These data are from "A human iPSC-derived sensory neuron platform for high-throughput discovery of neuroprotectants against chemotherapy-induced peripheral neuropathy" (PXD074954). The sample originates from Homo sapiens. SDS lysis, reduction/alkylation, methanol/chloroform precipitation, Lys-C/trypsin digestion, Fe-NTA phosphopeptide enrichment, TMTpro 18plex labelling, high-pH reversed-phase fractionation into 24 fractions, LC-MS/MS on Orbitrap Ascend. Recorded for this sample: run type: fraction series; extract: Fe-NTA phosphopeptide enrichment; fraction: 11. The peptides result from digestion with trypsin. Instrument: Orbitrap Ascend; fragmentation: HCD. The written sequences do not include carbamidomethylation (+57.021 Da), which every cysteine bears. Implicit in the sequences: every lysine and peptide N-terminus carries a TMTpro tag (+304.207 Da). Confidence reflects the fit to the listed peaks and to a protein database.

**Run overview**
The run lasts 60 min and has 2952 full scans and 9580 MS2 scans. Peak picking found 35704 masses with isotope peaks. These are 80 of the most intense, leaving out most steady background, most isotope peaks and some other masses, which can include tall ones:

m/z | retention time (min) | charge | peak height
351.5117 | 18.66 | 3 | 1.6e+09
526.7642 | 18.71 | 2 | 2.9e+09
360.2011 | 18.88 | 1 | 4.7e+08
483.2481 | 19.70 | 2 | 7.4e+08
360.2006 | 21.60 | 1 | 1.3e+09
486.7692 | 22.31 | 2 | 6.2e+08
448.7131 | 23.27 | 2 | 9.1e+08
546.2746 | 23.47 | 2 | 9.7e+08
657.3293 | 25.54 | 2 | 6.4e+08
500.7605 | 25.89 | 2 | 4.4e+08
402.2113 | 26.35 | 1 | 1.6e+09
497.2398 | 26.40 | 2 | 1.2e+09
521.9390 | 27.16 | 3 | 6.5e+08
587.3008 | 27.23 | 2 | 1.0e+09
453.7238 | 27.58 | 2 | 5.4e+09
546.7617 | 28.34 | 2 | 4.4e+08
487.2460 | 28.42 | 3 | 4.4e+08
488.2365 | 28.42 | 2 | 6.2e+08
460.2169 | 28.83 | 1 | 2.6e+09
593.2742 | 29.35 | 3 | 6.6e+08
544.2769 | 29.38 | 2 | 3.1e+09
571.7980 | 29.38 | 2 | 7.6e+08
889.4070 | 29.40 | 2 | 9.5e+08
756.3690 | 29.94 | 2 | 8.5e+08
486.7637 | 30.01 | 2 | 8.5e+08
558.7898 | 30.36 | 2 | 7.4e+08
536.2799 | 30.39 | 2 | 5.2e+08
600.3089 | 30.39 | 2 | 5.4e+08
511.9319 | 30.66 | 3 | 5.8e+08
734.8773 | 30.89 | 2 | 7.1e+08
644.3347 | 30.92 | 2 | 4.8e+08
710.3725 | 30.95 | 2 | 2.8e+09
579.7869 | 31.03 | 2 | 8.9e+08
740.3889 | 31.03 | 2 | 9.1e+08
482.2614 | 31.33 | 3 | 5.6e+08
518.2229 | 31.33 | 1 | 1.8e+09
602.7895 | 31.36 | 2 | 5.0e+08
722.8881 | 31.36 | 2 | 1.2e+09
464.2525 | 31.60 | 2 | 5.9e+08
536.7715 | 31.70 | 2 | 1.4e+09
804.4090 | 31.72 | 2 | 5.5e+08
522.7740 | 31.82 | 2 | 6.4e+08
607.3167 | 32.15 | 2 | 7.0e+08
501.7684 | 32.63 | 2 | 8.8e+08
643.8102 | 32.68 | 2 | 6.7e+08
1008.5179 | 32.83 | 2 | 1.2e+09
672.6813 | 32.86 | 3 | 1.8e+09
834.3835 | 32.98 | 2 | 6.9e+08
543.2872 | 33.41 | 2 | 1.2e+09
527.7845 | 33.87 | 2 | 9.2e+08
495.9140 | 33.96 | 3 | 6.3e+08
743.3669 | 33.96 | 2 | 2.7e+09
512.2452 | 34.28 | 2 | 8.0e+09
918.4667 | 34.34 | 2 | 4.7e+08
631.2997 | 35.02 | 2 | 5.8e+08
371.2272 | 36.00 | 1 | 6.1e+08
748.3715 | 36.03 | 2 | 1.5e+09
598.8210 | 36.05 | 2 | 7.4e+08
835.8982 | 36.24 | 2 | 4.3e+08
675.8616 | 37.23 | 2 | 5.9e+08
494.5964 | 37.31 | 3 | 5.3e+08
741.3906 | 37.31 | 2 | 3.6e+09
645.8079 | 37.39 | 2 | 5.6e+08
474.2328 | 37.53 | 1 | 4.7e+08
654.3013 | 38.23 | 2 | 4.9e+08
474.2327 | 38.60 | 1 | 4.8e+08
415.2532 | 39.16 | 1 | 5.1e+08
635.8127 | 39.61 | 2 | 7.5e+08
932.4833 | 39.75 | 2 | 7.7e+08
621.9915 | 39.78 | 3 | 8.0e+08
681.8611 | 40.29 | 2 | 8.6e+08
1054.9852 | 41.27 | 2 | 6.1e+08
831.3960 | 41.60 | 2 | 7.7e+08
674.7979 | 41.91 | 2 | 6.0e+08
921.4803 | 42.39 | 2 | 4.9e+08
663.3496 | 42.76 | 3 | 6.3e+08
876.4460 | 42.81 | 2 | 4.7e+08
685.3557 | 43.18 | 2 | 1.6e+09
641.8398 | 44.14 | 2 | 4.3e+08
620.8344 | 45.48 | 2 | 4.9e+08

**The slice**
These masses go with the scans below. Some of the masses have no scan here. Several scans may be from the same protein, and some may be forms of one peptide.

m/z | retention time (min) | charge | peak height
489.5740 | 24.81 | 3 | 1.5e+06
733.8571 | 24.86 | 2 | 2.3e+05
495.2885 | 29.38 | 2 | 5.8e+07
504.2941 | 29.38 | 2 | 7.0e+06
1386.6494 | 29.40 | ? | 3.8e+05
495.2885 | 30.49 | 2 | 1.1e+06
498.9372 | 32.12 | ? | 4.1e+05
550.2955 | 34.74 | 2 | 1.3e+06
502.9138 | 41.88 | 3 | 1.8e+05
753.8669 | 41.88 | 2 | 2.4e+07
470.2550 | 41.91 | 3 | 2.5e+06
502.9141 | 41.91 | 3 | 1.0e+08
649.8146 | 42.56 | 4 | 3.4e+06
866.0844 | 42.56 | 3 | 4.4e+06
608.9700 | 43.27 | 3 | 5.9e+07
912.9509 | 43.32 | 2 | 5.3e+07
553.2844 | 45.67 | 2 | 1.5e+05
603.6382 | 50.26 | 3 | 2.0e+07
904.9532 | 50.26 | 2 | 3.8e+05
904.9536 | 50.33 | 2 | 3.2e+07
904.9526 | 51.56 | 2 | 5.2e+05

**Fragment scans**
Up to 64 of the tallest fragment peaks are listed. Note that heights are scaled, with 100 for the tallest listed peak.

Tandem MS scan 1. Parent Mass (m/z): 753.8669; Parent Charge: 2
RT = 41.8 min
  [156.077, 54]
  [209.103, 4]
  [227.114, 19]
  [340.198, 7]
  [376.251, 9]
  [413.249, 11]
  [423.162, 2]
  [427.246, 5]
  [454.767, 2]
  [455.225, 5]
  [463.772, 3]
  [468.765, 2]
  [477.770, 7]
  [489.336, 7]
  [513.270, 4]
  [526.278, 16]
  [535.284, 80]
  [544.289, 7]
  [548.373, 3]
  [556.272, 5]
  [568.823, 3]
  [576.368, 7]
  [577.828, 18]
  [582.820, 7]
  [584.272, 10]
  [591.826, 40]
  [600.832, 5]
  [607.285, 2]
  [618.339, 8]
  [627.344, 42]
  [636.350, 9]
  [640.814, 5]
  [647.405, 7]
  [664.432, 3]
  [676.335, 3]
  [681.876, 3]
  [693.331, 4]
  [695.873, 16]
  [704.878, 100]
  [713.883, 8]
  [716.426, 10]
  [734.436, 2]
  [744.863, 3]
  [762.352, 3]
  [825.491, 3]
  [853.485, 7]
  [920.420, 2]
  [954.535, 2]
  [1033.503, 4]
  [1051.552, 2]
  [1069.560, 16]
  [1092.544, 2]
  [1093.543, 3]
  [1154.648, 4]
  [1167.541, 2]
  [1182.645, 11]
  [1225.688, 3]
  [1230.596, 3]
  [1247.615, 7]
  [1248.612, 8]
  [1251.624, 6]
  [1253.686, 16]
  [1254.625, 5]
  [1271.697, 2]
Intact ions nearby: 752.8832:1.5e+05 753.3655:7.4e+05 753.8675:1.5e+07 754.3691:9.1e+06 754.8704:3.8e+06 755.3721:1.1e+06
Suggested sequence: ALSAS(ph)HTDLAH - very high
Peaks accounted for: 156.077 (y1) | 227.114 (y2) | 340.198 (y3) | 455.225 (y4) | 556.272 (y5) | 693.331 (y6) | 376.251 (b1) | 489.336 (b2) | 576.368 (b3) | 647.405 (b4) | 1167.541 (b8) | 584.272 (b8++) | 640.814 (b9++) | 676.335 (b10++) | 209.103 (y2-H2O) | 762.352 (y7-H3PO4) | 920.420 (y9-H3PO4) | 1033.503 (y10-H3PO4) | 716.426 (b5-H3PO4) | 853.485 (b6-H3PO4) | 427.246 (b6-H3PO4++) | 954.535 (b7-H3PO4) | 477.770 (b7-H3PO4++) | 1069.560 (b8-H3PO4) | 535.284 (b8-H3PO4++) | 1182.645 (b9-H3PO4) | 591.826 (b9-H3PO4++) | 1253.686 (b10-H3PO4) | 627.344 (b10-H3PO4++) | 548.373 (a3) | 704.878 (p-H3PO4++) | 744.863 (p-H2O++)

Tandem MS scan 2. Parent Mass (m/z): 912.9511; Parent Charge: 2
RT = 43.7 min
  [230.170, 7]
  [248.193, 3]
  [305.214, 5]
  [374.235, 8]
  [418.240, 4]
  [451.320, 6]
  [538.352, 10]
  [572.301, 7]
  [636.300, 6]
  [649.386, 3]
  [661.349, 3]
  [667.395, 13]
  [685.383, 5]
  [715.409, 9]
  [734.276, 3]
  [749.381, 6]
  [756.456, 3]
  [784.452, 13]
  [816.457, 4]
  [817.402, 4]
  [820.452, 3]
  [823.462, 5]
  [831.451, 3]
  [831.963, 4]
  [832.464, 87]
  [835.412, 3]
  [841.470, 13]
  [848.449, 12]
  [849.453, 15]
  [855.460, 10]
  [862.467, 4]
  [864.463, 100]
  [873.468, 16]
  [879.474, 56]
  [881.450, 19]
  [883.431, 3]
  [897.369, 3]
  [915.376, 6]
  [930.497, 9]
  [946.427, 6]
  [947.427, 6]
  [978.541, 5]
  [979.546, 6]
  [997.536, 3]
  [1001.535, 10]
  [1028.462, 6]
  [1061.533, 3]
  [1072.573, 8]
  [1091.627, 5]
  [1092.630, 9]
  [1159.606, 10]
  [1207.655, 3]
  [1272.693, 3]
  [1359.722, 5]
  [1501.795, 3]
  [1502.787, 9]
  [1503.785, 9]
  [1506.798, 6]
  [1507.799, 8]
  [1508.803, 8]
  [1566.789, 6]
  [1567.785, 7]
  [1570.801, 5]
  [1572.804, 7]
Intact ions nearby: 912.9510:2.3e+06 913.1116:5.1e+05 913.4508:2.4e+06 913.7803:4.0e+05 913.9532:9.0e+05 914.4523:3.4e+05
Suggested sequence: S(ph)M(ox)DLVPDESK - very high
Peaks accounted for: 451.320 (y1) | 538.352 (y2) | 667.395 (y3) | 879.474 (y5) | 978.541 (y6) | 1091.627 (y7) | 734.276 (b3) | 946.427 (b5) | 649.386 (y3-H2O) | 636.300 (b3-H3PO4) | 749.381 (b4-H3PO4) | 848.449 (b5-H3PO4) | 305.214 (whole tag) | 947.427 (b5 iso1) | 979.546 (y6 iso1)

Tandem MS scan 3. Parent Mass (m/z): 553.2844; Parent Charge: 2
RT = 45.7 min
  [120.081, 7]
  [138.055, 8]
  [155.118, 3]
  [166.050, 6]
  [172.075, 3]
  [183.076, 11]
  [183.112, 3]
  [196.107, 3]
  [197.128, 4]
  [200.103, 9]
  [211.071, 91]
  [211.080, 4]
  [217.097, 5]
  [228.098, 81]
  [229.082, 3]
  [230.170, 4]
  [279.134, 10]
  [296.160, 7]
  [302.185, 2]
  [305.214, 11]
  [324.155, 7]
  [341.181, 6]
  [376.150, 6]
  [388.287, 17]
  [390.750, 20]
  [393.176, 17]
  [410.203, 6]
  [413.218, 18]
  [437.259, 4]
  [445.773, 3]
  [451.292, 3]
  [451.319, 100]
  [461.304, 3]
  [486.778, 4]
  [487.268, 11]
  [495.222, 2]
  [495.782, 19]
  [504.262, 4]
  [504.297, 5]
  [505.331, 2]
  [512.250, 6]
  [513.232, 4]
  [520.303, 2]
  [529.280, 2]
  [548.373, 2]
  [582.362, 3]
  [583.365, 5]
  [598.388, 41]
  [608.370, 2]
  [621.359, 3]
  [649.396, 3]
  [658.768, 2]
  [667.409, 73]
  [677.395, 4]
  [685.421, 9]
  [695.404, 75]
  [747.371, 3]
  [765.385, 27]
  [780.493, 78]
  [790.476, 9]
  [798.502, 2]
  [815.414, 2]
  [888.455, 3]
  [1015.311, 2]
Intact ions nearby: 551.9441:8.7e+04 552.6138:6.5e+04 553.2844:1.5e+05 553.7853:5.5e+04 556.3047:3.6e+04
Suggested sequence: no reliable match

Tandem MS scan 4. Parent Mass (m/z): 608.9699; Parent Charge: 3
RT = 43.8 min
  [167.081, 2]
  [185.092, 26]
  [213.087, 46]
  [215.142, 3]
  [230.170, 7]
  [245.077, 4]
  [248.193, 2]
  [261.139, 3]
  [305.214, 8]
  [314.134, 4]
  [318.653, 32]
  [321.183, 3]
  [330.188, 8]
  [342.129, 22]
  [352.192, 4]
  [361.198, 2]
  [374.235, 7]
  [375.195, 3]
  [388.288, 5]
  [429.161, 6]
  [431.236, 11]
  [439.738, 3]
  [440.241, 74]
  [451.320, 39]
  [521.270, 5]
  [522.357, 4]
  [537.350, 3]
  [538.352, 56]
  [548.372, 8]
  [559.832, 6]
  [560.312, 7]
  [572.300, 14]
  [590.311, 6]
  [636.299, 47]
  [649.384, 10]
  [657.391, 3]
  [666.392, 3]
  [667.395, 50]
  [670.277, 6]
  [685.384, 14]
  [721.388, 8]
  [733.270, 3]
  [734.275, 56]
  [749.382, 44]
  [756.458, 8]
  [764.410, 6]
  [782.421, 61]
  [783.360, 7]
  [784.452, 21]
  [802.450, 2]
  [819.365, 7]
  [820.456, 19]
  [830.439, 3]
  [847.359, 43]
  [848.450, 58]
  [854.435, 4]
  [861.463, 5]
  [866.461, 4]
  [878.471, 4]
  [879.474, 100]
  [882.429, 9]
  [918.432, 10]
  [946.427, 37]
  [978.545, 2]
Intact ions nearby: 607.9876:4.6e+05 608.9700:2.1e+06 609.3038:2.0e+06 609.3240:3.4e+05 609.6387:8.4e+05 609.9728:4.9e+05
Same neutral mass as scan 2, at another charge and at about the same time. The peaks in common include scan 2's b3, b5, y1, y2, y3, y5 and y6.
Suggested sequence: S(ph)M(ox)DLVPDESK - very high
Peaks accounted for: 451.320 (y1) | 538.352 (y2) | 667.395 (y3) | 782.421 (y4) | 879.474 (y5) | 440.241 (y5++) | 978.545 (y6) | 734.275 (b3) | 847.359 (b4) | 946.427 (b5) | 649.384 (y3-H2O) | 764.410 (y4-H2O) | 861.463 (y5-H2O) | 431.236 (y5-H2O++) | 521.270 (b2-H3PO4) | 636.299 (b3-H3PO4) | 670.277 (b3-CH4SO) | 749.382 (b4-H3PO4) | 783.360 (b4-CH4SO) | 848.450 (b5-H3PO4) | 882.429 (b5-CH4SO) | 819.365 (a4) | 918.432 (a5) | 185.092 (PD-CO internal) | 213.087 (PD internal) | 245.077 (DE internal) | 342.129 (PDE internal) | 429.161 (PDES internal) | 305.214 (whole tag)

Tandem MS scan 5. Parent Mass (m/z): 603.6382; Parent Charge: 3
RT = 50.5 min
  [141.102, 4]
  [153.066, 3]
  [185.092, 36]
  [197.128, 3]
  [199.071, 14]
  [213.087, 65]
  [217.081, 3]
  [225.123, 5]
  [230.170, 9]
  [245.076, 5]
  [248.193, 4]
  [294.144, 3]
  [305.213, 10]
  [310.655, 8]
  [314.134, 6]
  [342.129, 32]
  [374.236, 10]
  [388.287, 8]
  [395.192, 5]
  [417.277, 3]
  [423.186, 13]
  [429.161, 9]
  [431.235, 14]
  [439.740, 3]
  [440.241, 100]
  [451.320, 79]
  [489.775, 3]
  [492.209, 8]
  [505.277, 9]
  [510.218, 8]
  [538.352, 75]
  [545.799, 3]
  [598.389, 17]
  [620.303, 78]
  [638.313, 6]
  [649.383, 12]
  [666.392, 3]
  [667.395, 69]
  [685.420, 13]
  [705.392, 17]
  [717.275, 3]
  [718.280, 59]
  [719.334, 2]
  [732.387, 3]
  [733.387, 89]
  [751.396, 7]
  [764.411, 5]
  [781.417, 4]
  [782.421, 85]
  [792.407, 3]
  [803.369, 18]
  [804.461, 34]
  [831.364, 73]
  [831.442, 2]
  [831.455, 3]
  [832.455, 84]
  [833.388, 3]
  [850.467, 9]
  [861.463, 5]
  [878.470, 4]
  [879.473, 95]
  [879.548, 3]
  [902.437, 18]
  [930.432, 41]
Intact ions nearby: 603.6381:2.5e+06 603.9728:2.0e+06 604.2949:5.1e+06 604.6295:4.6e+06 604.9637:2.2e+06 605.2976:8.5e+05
Against scan 2, this peptide measures about 15.99 Da lighter. The peaks in common include scan 2's y1, y2, y3 and y5. Shifted by that mass: scan 2's b3 to 718.280, b5 to 930.432.
Suggested sequence: S(ph)MDLVPDESK - very high
Peaks accounted for: 451.320 (y1) | 538.352 (y2) | 667.395 (y3) | 782.421 (y4) | 879.473 (y5) | 440.241 (y5++) | 489.775 (y6++) | 718.280 (b3) | 831.364 (b4) | 930.432 (b5) | 649.383 (y3-H2O) | 764.411 (y4-H2O) | 861.463 (y5-H2O) | 431.235 (y5-H2O++) | 505.277 (b2-H3PO4) | 620.303 (b3-H3PO4) | 733.387 (b4-H3PO4) | 832.455 (b5-H3PO4) | 803.369 (a4) | 902.437 (a5) | 185.092 (PD-CO internal) | 197.128 (VP internal) | 199.071 (ES-H2O internal) | 213.087 (PD internal) | 217.081 (ES internal) | 245.076 (DE internal) | 342.129 (PDE internal) | 429.161 (PDES internal) | 305.213 (whole tag)

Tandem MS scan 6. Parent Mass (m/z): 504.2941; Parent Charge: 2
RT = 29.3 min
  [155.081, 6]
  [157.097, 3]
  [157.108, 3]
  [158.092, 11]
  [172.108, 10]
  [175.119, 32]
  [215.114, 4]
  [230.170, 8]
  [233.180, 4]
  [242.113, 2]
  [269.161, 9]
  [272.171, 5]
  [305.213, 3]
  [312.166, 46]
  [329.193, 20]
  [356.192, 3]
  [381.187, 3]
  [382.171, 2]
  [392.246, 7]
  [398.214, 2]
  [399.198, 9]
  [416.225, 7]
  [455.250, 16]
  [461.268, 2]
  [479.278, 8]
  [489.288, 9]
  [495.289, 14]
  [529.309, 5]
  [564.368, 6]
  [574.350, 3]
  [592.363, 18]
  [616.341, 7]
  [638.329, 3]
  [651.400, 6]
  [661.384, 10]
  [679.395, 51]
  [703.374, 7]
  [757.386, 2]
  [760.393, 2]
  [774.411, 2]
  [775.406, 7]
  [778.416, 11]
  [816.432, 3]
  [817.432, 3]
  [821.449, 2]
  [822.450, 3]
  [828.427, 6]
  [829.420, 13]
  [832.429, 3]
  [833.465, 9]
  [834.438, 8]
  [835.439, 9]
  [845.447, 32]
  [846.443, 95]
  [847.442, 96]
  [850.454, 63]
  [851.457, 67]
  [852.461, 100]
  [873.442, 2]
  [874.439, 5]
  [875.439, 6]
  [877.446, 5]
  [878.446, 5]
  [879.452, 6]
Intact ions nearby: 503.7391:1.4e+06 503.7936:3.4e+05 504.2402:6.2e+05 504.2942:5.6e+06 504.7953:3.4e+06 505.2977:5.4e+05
Suggested sequence: SSLSPGR - very high
Peaks accounted for: 175.119 (y1) | 329.193 (y3) | 416.225 (y4) | 529.309 (y5) | 616.341 (y6) | 392.246 (b1) | 479.278 (b2) | 592.363 (b3) | 679.395 (b4) | 833.465 (b6) | 157.108 (y1-H2O) | 158.092 (y1-NH3) | 215.114 (y2-NH3) | 312.166 (y3-NH3) | 398.214 (y4-H2O) | 399.198 (y4-NH3) | 461.268 (b2-H2O) | 574.350 (b3-H2O) | 661.384 (b4-H2O) | 564.368 (a3) | 651.400 (a4) | 495.289 (p-H2O++) | 242.113 (SPG internal) | 305.213 (whole tag)

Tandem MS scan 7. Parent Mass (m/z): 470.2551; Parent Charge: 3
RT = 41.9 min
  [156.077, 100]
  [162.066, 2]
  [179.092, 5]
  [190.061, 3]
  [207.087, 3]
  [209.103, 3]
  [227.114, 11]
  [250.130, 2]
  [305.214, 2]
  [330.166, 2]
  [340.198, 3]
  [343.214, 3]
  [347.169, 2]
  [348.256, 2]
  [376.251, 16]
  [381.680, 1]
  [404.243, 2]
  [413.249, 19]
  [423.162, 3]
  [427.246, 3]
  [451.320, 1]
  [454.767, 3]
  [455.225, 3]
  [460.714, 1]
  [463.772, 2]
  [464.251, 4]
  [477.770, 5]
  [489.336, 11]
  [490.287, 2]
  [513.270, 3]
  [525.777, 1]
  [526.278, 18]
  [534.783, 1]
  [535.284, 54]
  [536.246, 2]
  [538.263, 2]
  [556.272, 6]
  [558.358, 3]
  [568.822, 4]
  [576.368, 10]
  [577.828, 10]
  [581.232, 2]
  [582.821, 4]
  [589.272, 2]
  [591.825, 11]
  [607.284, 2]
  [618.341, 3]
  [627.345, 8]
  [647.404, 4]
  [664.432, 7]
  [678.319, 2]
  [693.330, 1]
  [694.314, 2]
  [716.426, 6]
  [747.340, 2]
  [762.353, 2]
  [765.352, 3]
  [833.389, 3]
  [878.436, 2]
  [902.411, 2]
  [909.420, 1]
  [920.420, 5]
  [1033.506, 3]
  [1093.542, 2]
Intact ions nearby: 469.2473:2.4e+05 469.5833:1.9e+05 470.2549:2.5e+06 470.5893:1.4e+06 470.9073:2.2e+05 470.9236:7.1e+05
Relative to scan 1, the neutral mass is about 97.98 Da lighter. The peaks in common include scan 1's b3, b4, y1, y2, y3, y4, y5 and y6. Shifted by that mass, divided by the ion's charge: that scan's b8++ to 535.284, b9++ to 591.825, b10++ to 627.345.
Suggested sequence: ALSAS(-h2o)HTDLAH - high
Peaks accounted for: 156.077 (y1) | 227.114 (y2) | 340.198 (y3) | 455.225 (y4) | 556.272 (y5) | 693.330 (y6) | 347.169 (y6++) | 762.353 (y7) | 381.680 (y7++) | 833.389 (y8) | 920.420 (y9) | 460.714 (y9++) | 1033.506 (y10) | 376.251 (b1) | 489.336 (b2) | 576.368 (b3) | 647.404 (b4) | 716.426 (b5) | 427.246 (b6++) | 477.770 (b7++) | 535.284 (b8++) | 591.825 (b9++) | 627.345 (b10++) | 209.103 (y2-H2O) | 538.263 (y5-H2O) | 902.411 (y9-H2O) | 558.358 (b3-H2O) | 526.278 (b8-H2O++) | 582.821 (b9-H2O++) | 618.341 (b10-H2O++) | 348.256 (a1) | 464.251 (p-H2O+++) | 179.092 (S(-h2o)H-CO internal) | 207.087 (S(-h2o)H internal) | 330.166 (TDL internal) | 423.162 (S(-h2o)HTD internal) | 305.214 (whole tag)

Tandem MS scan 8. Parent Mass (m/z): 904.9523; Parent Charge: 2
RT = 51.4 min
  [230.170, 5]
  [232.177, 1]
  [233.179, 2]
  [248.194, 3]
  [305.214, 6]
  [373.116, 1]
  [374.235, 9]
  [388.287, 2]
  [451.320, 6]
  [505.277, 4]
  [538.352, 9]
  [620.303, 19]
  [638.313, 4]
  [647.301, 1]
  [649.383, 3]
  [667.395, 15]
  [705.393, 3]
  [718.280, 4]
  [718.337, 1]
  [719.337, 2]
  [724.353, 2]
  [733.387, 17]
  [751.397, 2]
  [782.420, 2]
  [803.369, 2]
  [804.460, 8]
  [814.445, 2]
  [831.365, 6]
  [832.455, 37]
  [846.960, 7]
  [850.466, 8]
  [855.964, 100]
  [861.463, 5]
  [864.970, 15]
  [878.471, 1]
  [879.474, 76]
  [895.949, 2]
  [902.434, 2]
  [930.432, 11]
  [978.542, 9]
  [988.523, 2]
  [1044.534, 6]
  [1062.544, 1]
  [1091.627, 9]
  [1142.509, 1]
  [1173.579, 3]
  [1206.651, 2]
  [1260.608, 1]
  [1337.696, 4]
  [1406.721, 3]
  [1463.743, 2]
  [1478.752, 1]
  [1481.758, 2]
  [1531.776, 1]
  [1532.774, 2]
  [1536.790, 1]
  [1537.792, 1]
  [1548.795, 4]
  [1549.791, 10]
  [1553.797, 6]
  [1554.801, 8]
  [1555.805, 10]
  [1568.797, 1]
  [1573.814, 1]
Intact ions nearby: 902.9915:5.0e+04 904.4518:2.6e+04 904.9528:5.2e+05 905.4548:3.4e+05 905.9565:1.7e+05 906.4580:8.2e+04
The same neutral mass as scan 5, at another charge. Recurring here: scan 5's b3, b4, b5, y1, y2, y3, y4 and y5.
Suggested sequence: S(ph)MDLVPDESK - very high
Peaks accounted for: 451.320 (y1) | 538.352 (y2) | 667.395 (y3) | 782.420 (y4) | 879.474 (y5) | 978.542 (y6) | 1091.627 (y7) | 1206.651 (y8) | 1337.696 (y9) | 718.280 (b3) | 831.365 (b4) | 930.432 (b5) | 1142.509 (b7) | 649.383 (y3-H2O) | 861.463 (y5-H2O) | 505.277 (b2-H3PO4) | 620.303 (b3-H3PO4) | 733.387 (b4-H3PO4) | 832.455 (b5-H3PO4) | 1044.534 (b7-H3PO4) | 1173.579 (b8-H3PO4) | 1260.608 (b9-H3PO4) | 803.369 (a4) | 902.434 (a5) | 855.964 (p-H3PO4++) | 895.949 (p-H2O++) | 305.214 (whole tag)

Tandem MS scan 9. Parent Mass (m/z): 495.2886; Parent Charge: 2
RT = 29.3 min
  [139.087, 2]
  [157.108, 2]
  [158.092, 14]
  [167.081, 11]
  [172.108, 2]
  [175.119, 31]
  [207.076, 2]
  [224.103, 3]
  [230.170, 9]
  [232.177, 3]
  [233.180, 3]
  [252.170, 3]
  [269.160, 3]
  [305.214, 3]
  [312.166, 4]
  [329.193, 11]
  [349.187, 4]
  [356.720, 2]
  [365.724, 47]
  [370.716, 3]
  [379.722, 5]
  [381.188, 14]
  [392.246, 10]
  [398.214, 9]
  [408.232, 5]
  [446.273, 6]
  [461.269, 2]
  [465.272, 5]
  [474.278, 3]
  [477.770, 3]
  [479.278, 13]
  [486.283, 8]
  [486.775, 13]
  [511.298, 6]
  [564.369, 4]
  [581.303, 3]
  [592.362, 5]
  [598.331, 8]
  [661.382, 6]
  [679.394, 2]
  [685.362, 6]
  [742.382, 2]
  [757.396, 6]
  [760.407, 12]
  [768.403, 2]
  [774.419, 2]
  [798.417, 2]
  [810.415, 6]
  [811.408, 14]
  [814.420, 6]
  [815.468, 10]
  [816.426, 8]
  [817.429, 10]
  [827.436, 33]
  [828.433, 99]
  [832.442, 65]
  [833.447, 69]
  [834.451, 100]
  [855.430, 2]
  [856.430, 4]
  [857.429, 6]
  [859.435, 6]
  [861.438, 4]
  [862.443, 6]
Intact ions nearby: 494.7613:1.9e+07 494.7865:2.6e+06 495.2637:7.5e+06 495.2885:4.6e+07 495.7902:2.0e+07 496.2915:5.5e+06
Relative to scan 6, the neutral mass is about 18.01 Da lighter. Recurring here: that scan's b1, b2, b3, y1 and y3. Moved by the same mass: that scan's b4 to 661.382, y4 to 398.214, y5 to 511.298, y6 to 598.331.
Suggested sequence: SSLS(-h2o)PGR - high
Peaks accounted for: 175.119 (y1) | 329.193 (y3) | 398.214 (y4) | 511.298 (y5) | 598.331 (y6) | 392.246 (b1) | 479.278 (b2) | 592.362 (b3) | 661.382 (b4) | 157.108 (y1-H2O) | 158.092 (y1-NH3) | 312.166 (y3-NH3) | 381.188 (y4-NH3) | 581.303 (y6-NH3) | 461.269 (b2-H2O) | 564.369 (a3) | 486.283 (p-H2O++) | 486.775 (p-NH3++) | 224.103 (S(-h2o)PG internal) | 305.214 (whole tag)

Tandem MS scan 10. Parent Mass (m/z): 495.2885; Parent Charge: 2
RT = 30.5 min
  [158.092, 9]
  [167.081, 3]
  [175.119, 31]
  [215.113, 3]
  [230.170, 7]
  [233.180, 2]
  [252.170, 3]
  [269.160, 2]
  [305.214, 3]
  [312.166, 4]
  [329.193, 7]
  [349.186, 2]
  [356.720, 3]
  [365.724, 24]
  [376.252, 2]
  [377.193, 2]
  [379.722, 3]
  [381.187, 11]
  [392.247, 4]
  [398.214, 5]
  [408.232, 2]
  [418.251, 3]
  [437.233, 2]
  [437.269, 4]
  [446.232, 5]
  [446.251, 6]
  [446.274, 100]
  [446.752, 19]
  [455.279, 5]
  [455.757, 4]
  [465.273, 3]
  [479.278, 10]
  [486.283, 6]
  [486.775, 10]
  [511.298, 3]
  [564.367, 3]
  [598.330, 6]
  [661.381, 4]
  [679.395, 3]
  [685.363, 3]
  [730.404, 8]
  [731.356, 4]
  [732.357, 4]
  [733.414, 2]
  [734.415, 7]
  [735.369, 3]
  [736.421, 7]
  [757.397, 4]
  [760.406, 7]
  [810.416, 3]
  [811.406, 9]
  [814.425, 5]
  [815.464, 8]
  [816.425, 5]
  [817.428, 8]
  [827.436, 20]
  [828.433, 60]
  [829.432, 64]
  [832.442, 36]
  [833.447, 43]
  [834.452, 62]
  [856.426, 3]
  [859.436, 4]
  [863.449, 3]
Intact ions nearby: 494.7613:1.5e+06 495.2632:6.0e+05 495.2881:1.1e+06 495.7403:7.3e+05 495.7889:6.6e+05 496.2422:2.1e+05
Same precursor as scan 9. Recurring here: scan 9's b1, b2, b4, y1, y3, y4, y5 and y6.
Suggested sequence: SSLS(-h2o)PGR - high
Peaks accounted for: 175.119 (y1) | 329.193 (y3) | 398.214 (y4) | 511.298 (y5) | 598.330 (y6) | 392.247 (b1) | 479.278 (b2) | 661.381 (b4) | 815.464 (b6) | 158.092 (y1-NH3) | 215.113 (y2-NH3) | 312.166 (y3-NH3) | 381.187 (y4-NH3) | 564.367 (a3) | 486.283 (p-H2O++) | 486.775 (p-NH3++) | 305.214 (whole tag)

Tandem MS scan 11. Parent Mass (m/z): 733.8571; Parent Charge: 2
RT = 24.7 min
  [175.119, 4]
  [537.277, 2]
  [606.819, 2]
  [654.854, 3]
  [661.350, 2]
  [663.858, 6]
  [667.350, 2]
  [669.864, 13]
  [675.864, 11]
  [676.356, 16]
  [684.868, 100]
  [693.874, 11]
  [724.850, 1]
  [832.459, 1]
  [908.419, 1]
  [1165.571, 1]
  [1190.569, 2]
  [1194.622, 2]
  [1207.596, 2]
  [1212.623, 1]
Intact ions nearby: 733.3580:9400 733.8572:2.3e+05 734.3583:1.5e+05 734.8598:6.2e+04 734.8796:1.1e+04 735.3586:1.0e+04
Suggested sequence: RSQSS(ph)SQFR - very low; or RS(ph)QSSSQFR - very low; or RSQS(ph)SSQFR - very low
These differ only in where the modification sits.
Fragments explained for the leading candidate: 175.119 (y1) | 537.277 (y4) | 908.419 (y8-H3PO4) | 832.459 (b5-H3PO4) | 1194.622 (b8-H3PO4) | 684.868 (p-H3PO4++) | 724.850 (p-H2O++)

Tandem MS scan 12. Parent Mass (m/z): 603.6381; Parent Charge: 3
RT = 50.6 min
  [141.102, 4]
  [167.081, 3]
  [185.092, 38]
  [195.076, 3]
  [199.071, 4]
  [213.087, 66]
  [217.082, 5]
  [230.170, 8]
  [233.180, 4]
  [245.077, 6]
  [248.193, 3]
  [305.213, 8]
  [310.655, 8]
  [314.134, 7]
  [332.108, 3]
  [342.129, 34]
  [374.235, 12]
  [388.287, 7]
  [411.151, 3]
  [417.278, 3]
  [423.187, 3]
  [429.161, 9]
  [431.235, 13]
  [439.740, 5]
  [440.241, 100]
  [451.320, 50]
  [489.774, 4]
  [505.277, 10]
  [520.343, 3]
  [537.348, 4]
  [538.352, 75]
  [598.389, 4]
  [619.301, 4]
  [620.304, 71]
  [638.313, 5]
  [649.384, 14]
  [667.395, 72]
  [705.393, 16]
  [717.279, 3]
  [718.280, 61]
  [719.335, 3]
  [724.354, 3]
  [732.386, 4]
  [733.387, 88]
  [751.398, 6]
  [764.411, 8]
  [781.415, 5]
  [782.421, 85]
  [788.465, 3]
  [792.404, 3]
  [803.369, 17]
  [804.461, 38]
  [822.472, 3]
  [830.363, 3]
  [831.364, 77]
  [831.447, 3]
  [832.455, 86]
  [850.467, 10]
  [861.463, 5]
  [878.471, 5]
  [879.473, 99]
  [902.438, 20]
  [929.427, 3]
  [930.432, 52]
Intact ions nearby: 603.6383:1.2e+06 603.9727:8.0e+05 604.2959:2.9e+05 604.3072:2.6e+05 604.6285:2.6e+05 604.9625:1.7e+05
The same precursor as scan 5 and at about the same time. Shared peaks include that scan's b5, y1, y2, y3, y4, y5, y5++ and y6++.
Suggested sequence: S(ph)MDLVPDESK - very high
Peaks accounted for: 451.320 (y1) | 538.352 (y2) | 667.395 (y3) | 782.421 (y4) | 879.473 (y5) | 440.241 (y5++) | 489.774 (y6++) | 718.280 (b3) | 831.364 (b4) | 930.432 (b5) | 520.343 (y2-H2O) | 649.384 (y3-H2O) | 764.411 (y4-H2O) | 861.463 (y5-H2O) | 431.235 (y5-H2O++) | 505.277 (b2-H3PO4) | 620.304 (b3-H3PO4) | 733.387 (b4-H3PO4) | 832.455 (b5-H3PO4) | 803.369 (a4) | 902.438 (a5) | 185.092 (PD-CO internal) | 199.071 (ES-H2O internal) | 213.087 (PD internal) | 217.082 (ES internal) | 245.077 (DE internal) | 332.108 (DES internal) | 342.129 (PDE internal) | 429.161 (PDES internal) | 305.213 (whole tag)

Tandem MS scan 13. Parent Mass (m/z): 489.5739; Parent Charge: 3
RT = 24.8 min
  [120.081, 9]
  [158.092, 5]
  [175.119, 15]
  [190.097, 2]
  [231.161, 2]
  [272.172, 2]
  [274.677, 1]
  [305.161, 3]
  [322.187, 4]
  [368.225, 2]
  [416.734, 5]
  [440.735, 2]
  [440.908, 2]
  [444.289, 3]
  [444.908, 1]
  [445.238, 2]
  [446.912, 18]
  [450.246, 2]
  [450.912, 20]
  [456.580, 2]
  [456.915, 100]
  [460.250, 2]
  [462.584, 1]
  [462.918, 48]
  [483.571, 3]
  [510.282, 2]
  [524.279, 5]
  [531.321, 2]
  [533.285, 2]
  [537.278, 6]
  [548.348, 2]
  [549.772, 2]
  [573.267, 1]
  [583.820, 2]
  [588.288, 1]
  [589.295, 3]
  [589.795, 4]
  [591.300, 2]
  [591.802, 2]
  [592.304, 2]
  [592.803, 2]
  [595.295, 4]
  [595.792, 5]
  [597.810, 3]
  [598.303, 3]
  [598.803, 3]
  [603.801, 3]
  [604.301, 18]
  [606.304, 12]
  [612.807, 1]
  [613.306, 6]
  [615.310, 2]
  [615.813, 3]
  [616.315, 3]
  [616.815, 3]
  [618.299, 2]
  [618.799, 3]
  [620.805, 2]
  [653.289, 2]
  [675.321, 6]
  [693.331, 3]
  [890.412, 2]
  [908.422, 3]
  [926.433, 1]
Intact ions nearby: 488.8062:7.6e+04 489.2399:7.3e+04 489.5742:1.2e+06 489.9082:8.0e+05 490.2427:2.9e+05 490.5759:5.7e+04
Suggested sequence: RSQSS(ph)SQFR - high; or RSQS(ph)SSQFR - very low
These differ only in where the modification sits.
Fragments explained for the leading candidate: 175.119 (y1) | 322.187 (y2) | 450.246 (y3) | 537.278 (y4) | 231.161 (b1++) | 548.348 (b2) | 274.677 (b2++) | 573.267 (b7++) | 158.092 (y1-NH3) | 305.161 (y2-NH3) | 606.304 (y5-H3PO4) | 693.331 (y6-H3PO4) | 908.422 (y8-H3PO4) | 531.321 (b2-NH3) | 416.734 (b5-H3PO4++) | 460.250 (b6-H3PO4++) | 524.279 (b7-H3PO4++) | 597.810 (b8-H3PO4++) | 456.915 (p-H3PO4+++) | 483.571 (p-H2O+++) | 120.081 (imm. F)

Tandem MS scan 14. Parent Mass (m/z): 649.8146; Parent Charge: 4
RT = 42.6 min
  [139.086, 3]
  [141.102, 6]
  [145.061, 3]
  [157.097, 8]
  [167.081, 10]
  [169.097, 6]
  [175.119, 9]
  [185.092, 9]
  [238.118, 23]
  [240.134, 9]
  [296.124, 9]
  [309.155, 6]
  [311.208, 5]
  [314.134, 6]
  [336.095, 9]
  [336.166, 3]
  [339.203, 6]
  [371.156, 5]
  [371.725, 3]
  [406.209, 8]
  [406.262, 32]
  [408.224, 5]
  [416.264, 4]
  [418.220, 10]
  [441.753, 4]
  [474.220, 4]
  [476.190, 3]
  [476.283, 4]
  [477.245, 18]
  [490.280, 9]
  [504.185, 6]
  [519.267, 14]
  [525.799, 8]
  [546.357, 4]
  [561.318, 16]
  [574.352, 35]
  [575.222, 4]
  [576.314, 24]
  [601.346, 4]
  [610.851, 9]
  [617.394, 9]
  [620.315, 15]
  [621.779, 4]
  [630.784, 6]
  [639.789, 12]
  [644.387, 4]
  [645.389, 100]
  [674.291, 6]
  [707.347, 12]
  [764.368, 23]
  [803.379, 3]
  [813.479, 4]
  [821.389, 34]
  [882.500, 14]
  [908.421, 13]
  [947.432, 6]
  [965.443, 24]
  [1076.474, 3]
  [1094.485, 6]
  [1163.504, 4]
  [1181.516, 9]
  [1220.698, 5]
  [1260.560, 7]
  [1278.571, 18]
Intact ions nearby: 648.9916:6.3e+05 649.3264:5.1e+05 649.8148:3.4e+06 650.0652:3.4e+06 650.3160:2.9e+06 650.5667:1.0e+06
Suggested sequence: TPAAPAS(ph)PAAVPSEGSGGSTTGWR - very high
Peaks accounted for: 175.119 (y1) | 418.220 (y3) | 519.267 (y4) | 620.315 (y5) | 707.347 (y6) | 764.368 (y7) | 821.389 (y8) | 908.421 (y9) | 965.443 (y10) | 1094.485 (y11) | 1181.516 (y12) | 1278.571 (y13) | 639.789 (y13++) | 406.262 (b1) | 574.352 (b3) | 645.389 (b4) | 813.479 (b6) | 803.379 (y8-H2O) | 947.432 (y10-H2O) | 474.220 (y10-H2O++) | 1076.474 (y11-H2O) | 1163.504 (y12-H2O) | 1260.560 (y13-H2O) | 630.784 (y13-H2O++) | 882.500 (b7-H3PO4) | 1220.698 (b11-H3PO4) | 546.357 (a3) | 617.394 (a4) | 141.102 (PA-CO internal) | 145.061 (GS internal) | 157.097 (PS-CO internal) | 167.081 (PS-H2O internal) | 169.097 (PA internal) | 185.092 (PS internal) | 240.134 (PAA internal) | 296.124 (PSE-H2O internal) | 314.134 (PSE internal) | 336.095 (PAS(ph) internal) | 339.203 (PAAV internal) | 371.156 (PSEG internal) | 408.224 (PAAPA internal) | 504.185 (PAS(ph)PA internal) | 575.222 (PAAPAS(ph) internal)

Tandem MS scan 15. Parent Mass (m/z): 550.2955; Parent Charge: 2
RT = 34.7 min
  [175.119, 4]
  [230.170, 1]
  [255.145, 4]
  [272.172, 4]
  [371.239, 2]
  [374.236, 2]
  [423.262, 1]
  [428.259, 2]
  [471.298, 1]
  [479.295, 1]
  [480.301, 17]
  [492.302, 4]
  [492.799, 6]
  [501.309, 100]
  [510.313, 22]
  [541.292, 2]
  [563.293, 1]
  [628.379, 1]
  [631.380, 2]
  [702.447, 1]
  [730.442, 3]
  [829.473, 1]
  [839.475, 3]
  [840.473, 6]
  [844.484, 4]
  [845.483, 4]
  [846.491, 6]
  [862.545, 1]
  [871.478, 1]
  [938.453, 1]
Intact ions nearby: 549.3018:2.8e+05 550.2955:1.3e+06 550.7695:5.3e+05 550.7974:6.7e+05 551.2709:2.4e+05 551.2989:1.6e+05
Suggested sequence: S(ph)VTGVPR - very high
Peaks accounted for: 175.119 (y1) | 272.172 (y2) | 371.239 (y3) | 428.259 (y4) | 628.379 (y6) | 255.145 (y2-NH3) | 730.442 (b5-H3PO4) | 501.309 (p-H3PO4++) | 541.292 (p-H2O++)

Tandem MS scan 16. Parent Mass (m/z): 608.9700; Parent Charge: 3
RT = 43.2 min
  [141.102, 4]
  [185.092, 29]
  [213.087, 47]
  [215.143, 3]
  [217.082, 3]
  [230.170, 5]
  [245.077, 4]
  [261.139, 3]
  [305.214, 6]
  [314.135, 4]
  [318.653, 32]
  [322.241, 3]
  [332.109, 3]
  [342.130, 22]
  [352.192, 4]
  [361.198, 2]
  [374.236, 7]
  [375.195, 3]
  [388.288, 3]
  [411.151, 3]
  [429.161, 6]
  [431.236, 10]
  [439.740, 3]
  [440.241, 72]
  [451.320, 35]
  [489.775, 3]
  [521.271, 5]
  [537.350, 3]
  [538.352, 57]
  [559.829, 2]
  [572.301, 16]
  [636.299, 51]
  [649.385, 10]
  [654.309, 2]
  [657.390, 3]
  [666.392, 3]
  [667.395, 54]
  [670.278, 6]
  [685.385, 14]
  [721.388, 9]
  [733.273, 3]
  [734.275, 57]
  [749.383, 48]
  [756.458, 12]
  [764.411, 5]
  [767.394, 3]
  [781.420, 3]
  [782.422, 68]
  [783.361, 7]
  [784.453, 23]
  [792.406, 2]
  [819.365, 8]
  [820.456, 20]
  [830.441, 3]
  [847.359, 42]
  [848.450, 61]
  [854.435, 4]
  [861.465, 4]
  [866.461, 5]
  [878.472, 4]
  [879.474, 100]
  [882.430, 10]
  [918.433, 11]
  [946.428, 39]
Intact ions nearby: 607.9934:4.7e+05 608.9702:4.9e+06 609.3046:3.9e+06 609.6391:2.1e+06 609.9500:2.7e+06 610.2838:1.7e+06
The same precursor as scan 4. Recurring here: that scan's b4, b5, y1, y2, y3, y4, y5 and y5++.
Suggested sequence: S(ph)M(ox)DLVPDESK - very high
Peaks accounted for: 451.320 (y1) | 538.352 (y2) | 667.395 (y3) | 782.422 (y4) | 879.474 (y5) | 440.241 (y5++) | 489.775 (y6++) | 734.275 (b3) | 847.359 (b4) | 946.428 (b5) | 649.385 (y3-H2O) | 764.411 (y4-H2O) | 861.465 (y5-H2O) | 431.236 (y5-H2O++) | 521.271 (b2-H3PO4) | 636.299 (b3-H3PO4) | 670.278 (b3-CH4SO) | 749.383 (b4-H3PO4) | 783.361 (b4-CH4SO) | 848.450 (b5-H3PO4) | 882.430 (b5-CH4SO) | 819.365 (a4) | 918.433 (a5) | 185.092 (PD-CO internal) | 213.087 (PD internal) | 217.082 (ES internal) | 245.077 (DE internal) | 332.109 (DES internal) | 342.130 (PDE internal) | 429.161 (PDES internal) | 305.214 (whole tag)

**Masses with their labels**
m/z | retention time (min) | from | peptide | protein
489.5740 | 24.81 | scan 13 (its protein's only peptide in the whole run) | RSQSS(ph)SQFR (site uncertain) | PPP2R5E (rests on one peptide)
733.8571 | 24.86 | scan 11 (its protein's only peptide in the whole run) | RSQSS(ph)SQFR (site uncertain) | PPP2R5E (rests on one peptide)
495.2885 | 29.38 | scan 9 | SSLS(-h2o)PGR | DDX23 (or a close relative)
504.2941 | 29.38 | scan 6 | SSLSPGR | DDX23 (or a close relative)
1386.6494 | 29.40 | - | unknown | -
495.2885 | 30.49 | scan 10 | SSLS(-h2o)PGR | DDX23 (or a close relative)
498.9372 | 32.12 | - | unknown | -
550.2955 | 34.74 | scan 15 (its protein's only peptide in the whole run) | S(ph)VTGVPR | PPM1J (rests on one peptide)
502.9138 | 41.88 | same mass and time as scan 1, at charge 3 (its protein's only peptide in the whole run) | ALSAS(ph)HTDLAH | KLC1 (or a close relative) (rests on one peptide)
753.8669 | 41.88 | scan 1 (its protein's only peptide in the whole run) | ALSAS(ph)HTDLAH | KLC1 (or a close relative) (rests on one peptide)
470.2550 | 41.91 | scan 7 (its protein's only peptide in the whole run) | ALSAS(-h2o)HTDLAH | KLC1 (or a close relative) (rests on one peptide)
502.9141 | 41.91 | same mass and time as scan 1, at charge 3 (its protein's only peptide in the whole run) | ALSAS(ph)HTDLAH | KLC1 (or a close relative) (rests on one peptide)
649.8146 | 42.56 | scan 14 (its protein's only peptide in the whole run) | TPAAPAS(ph)PAAVPSEGSGGSTTGWR | CENPB (rests on one peptide)
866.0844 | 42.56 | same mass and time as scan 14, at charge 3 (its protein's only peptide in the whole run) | TPAAPAS(ph)PAAVPSEGSGGSTTGWR | CENPB (rests on one peptide)
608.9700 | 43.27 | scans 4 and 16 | S(ph)M(ox)DLVPDESK | PARD3B
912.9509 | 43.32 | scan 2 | S(ph)M(ox)DLVPDESK | PARD3B
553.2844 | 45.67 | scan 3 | unknown | -
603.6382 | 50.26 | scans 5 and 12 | S(ph)MDLVPDESK | PARD3B
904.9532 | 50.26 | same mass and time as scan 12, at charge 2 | S(ph)MDLVPDESK | PARD3B
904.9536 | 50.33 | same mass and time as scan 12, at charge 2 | S(ph)MDLVPDESK | PARD3B
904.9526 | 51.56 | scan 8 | S(ph)MDLVPDESK | PARD3B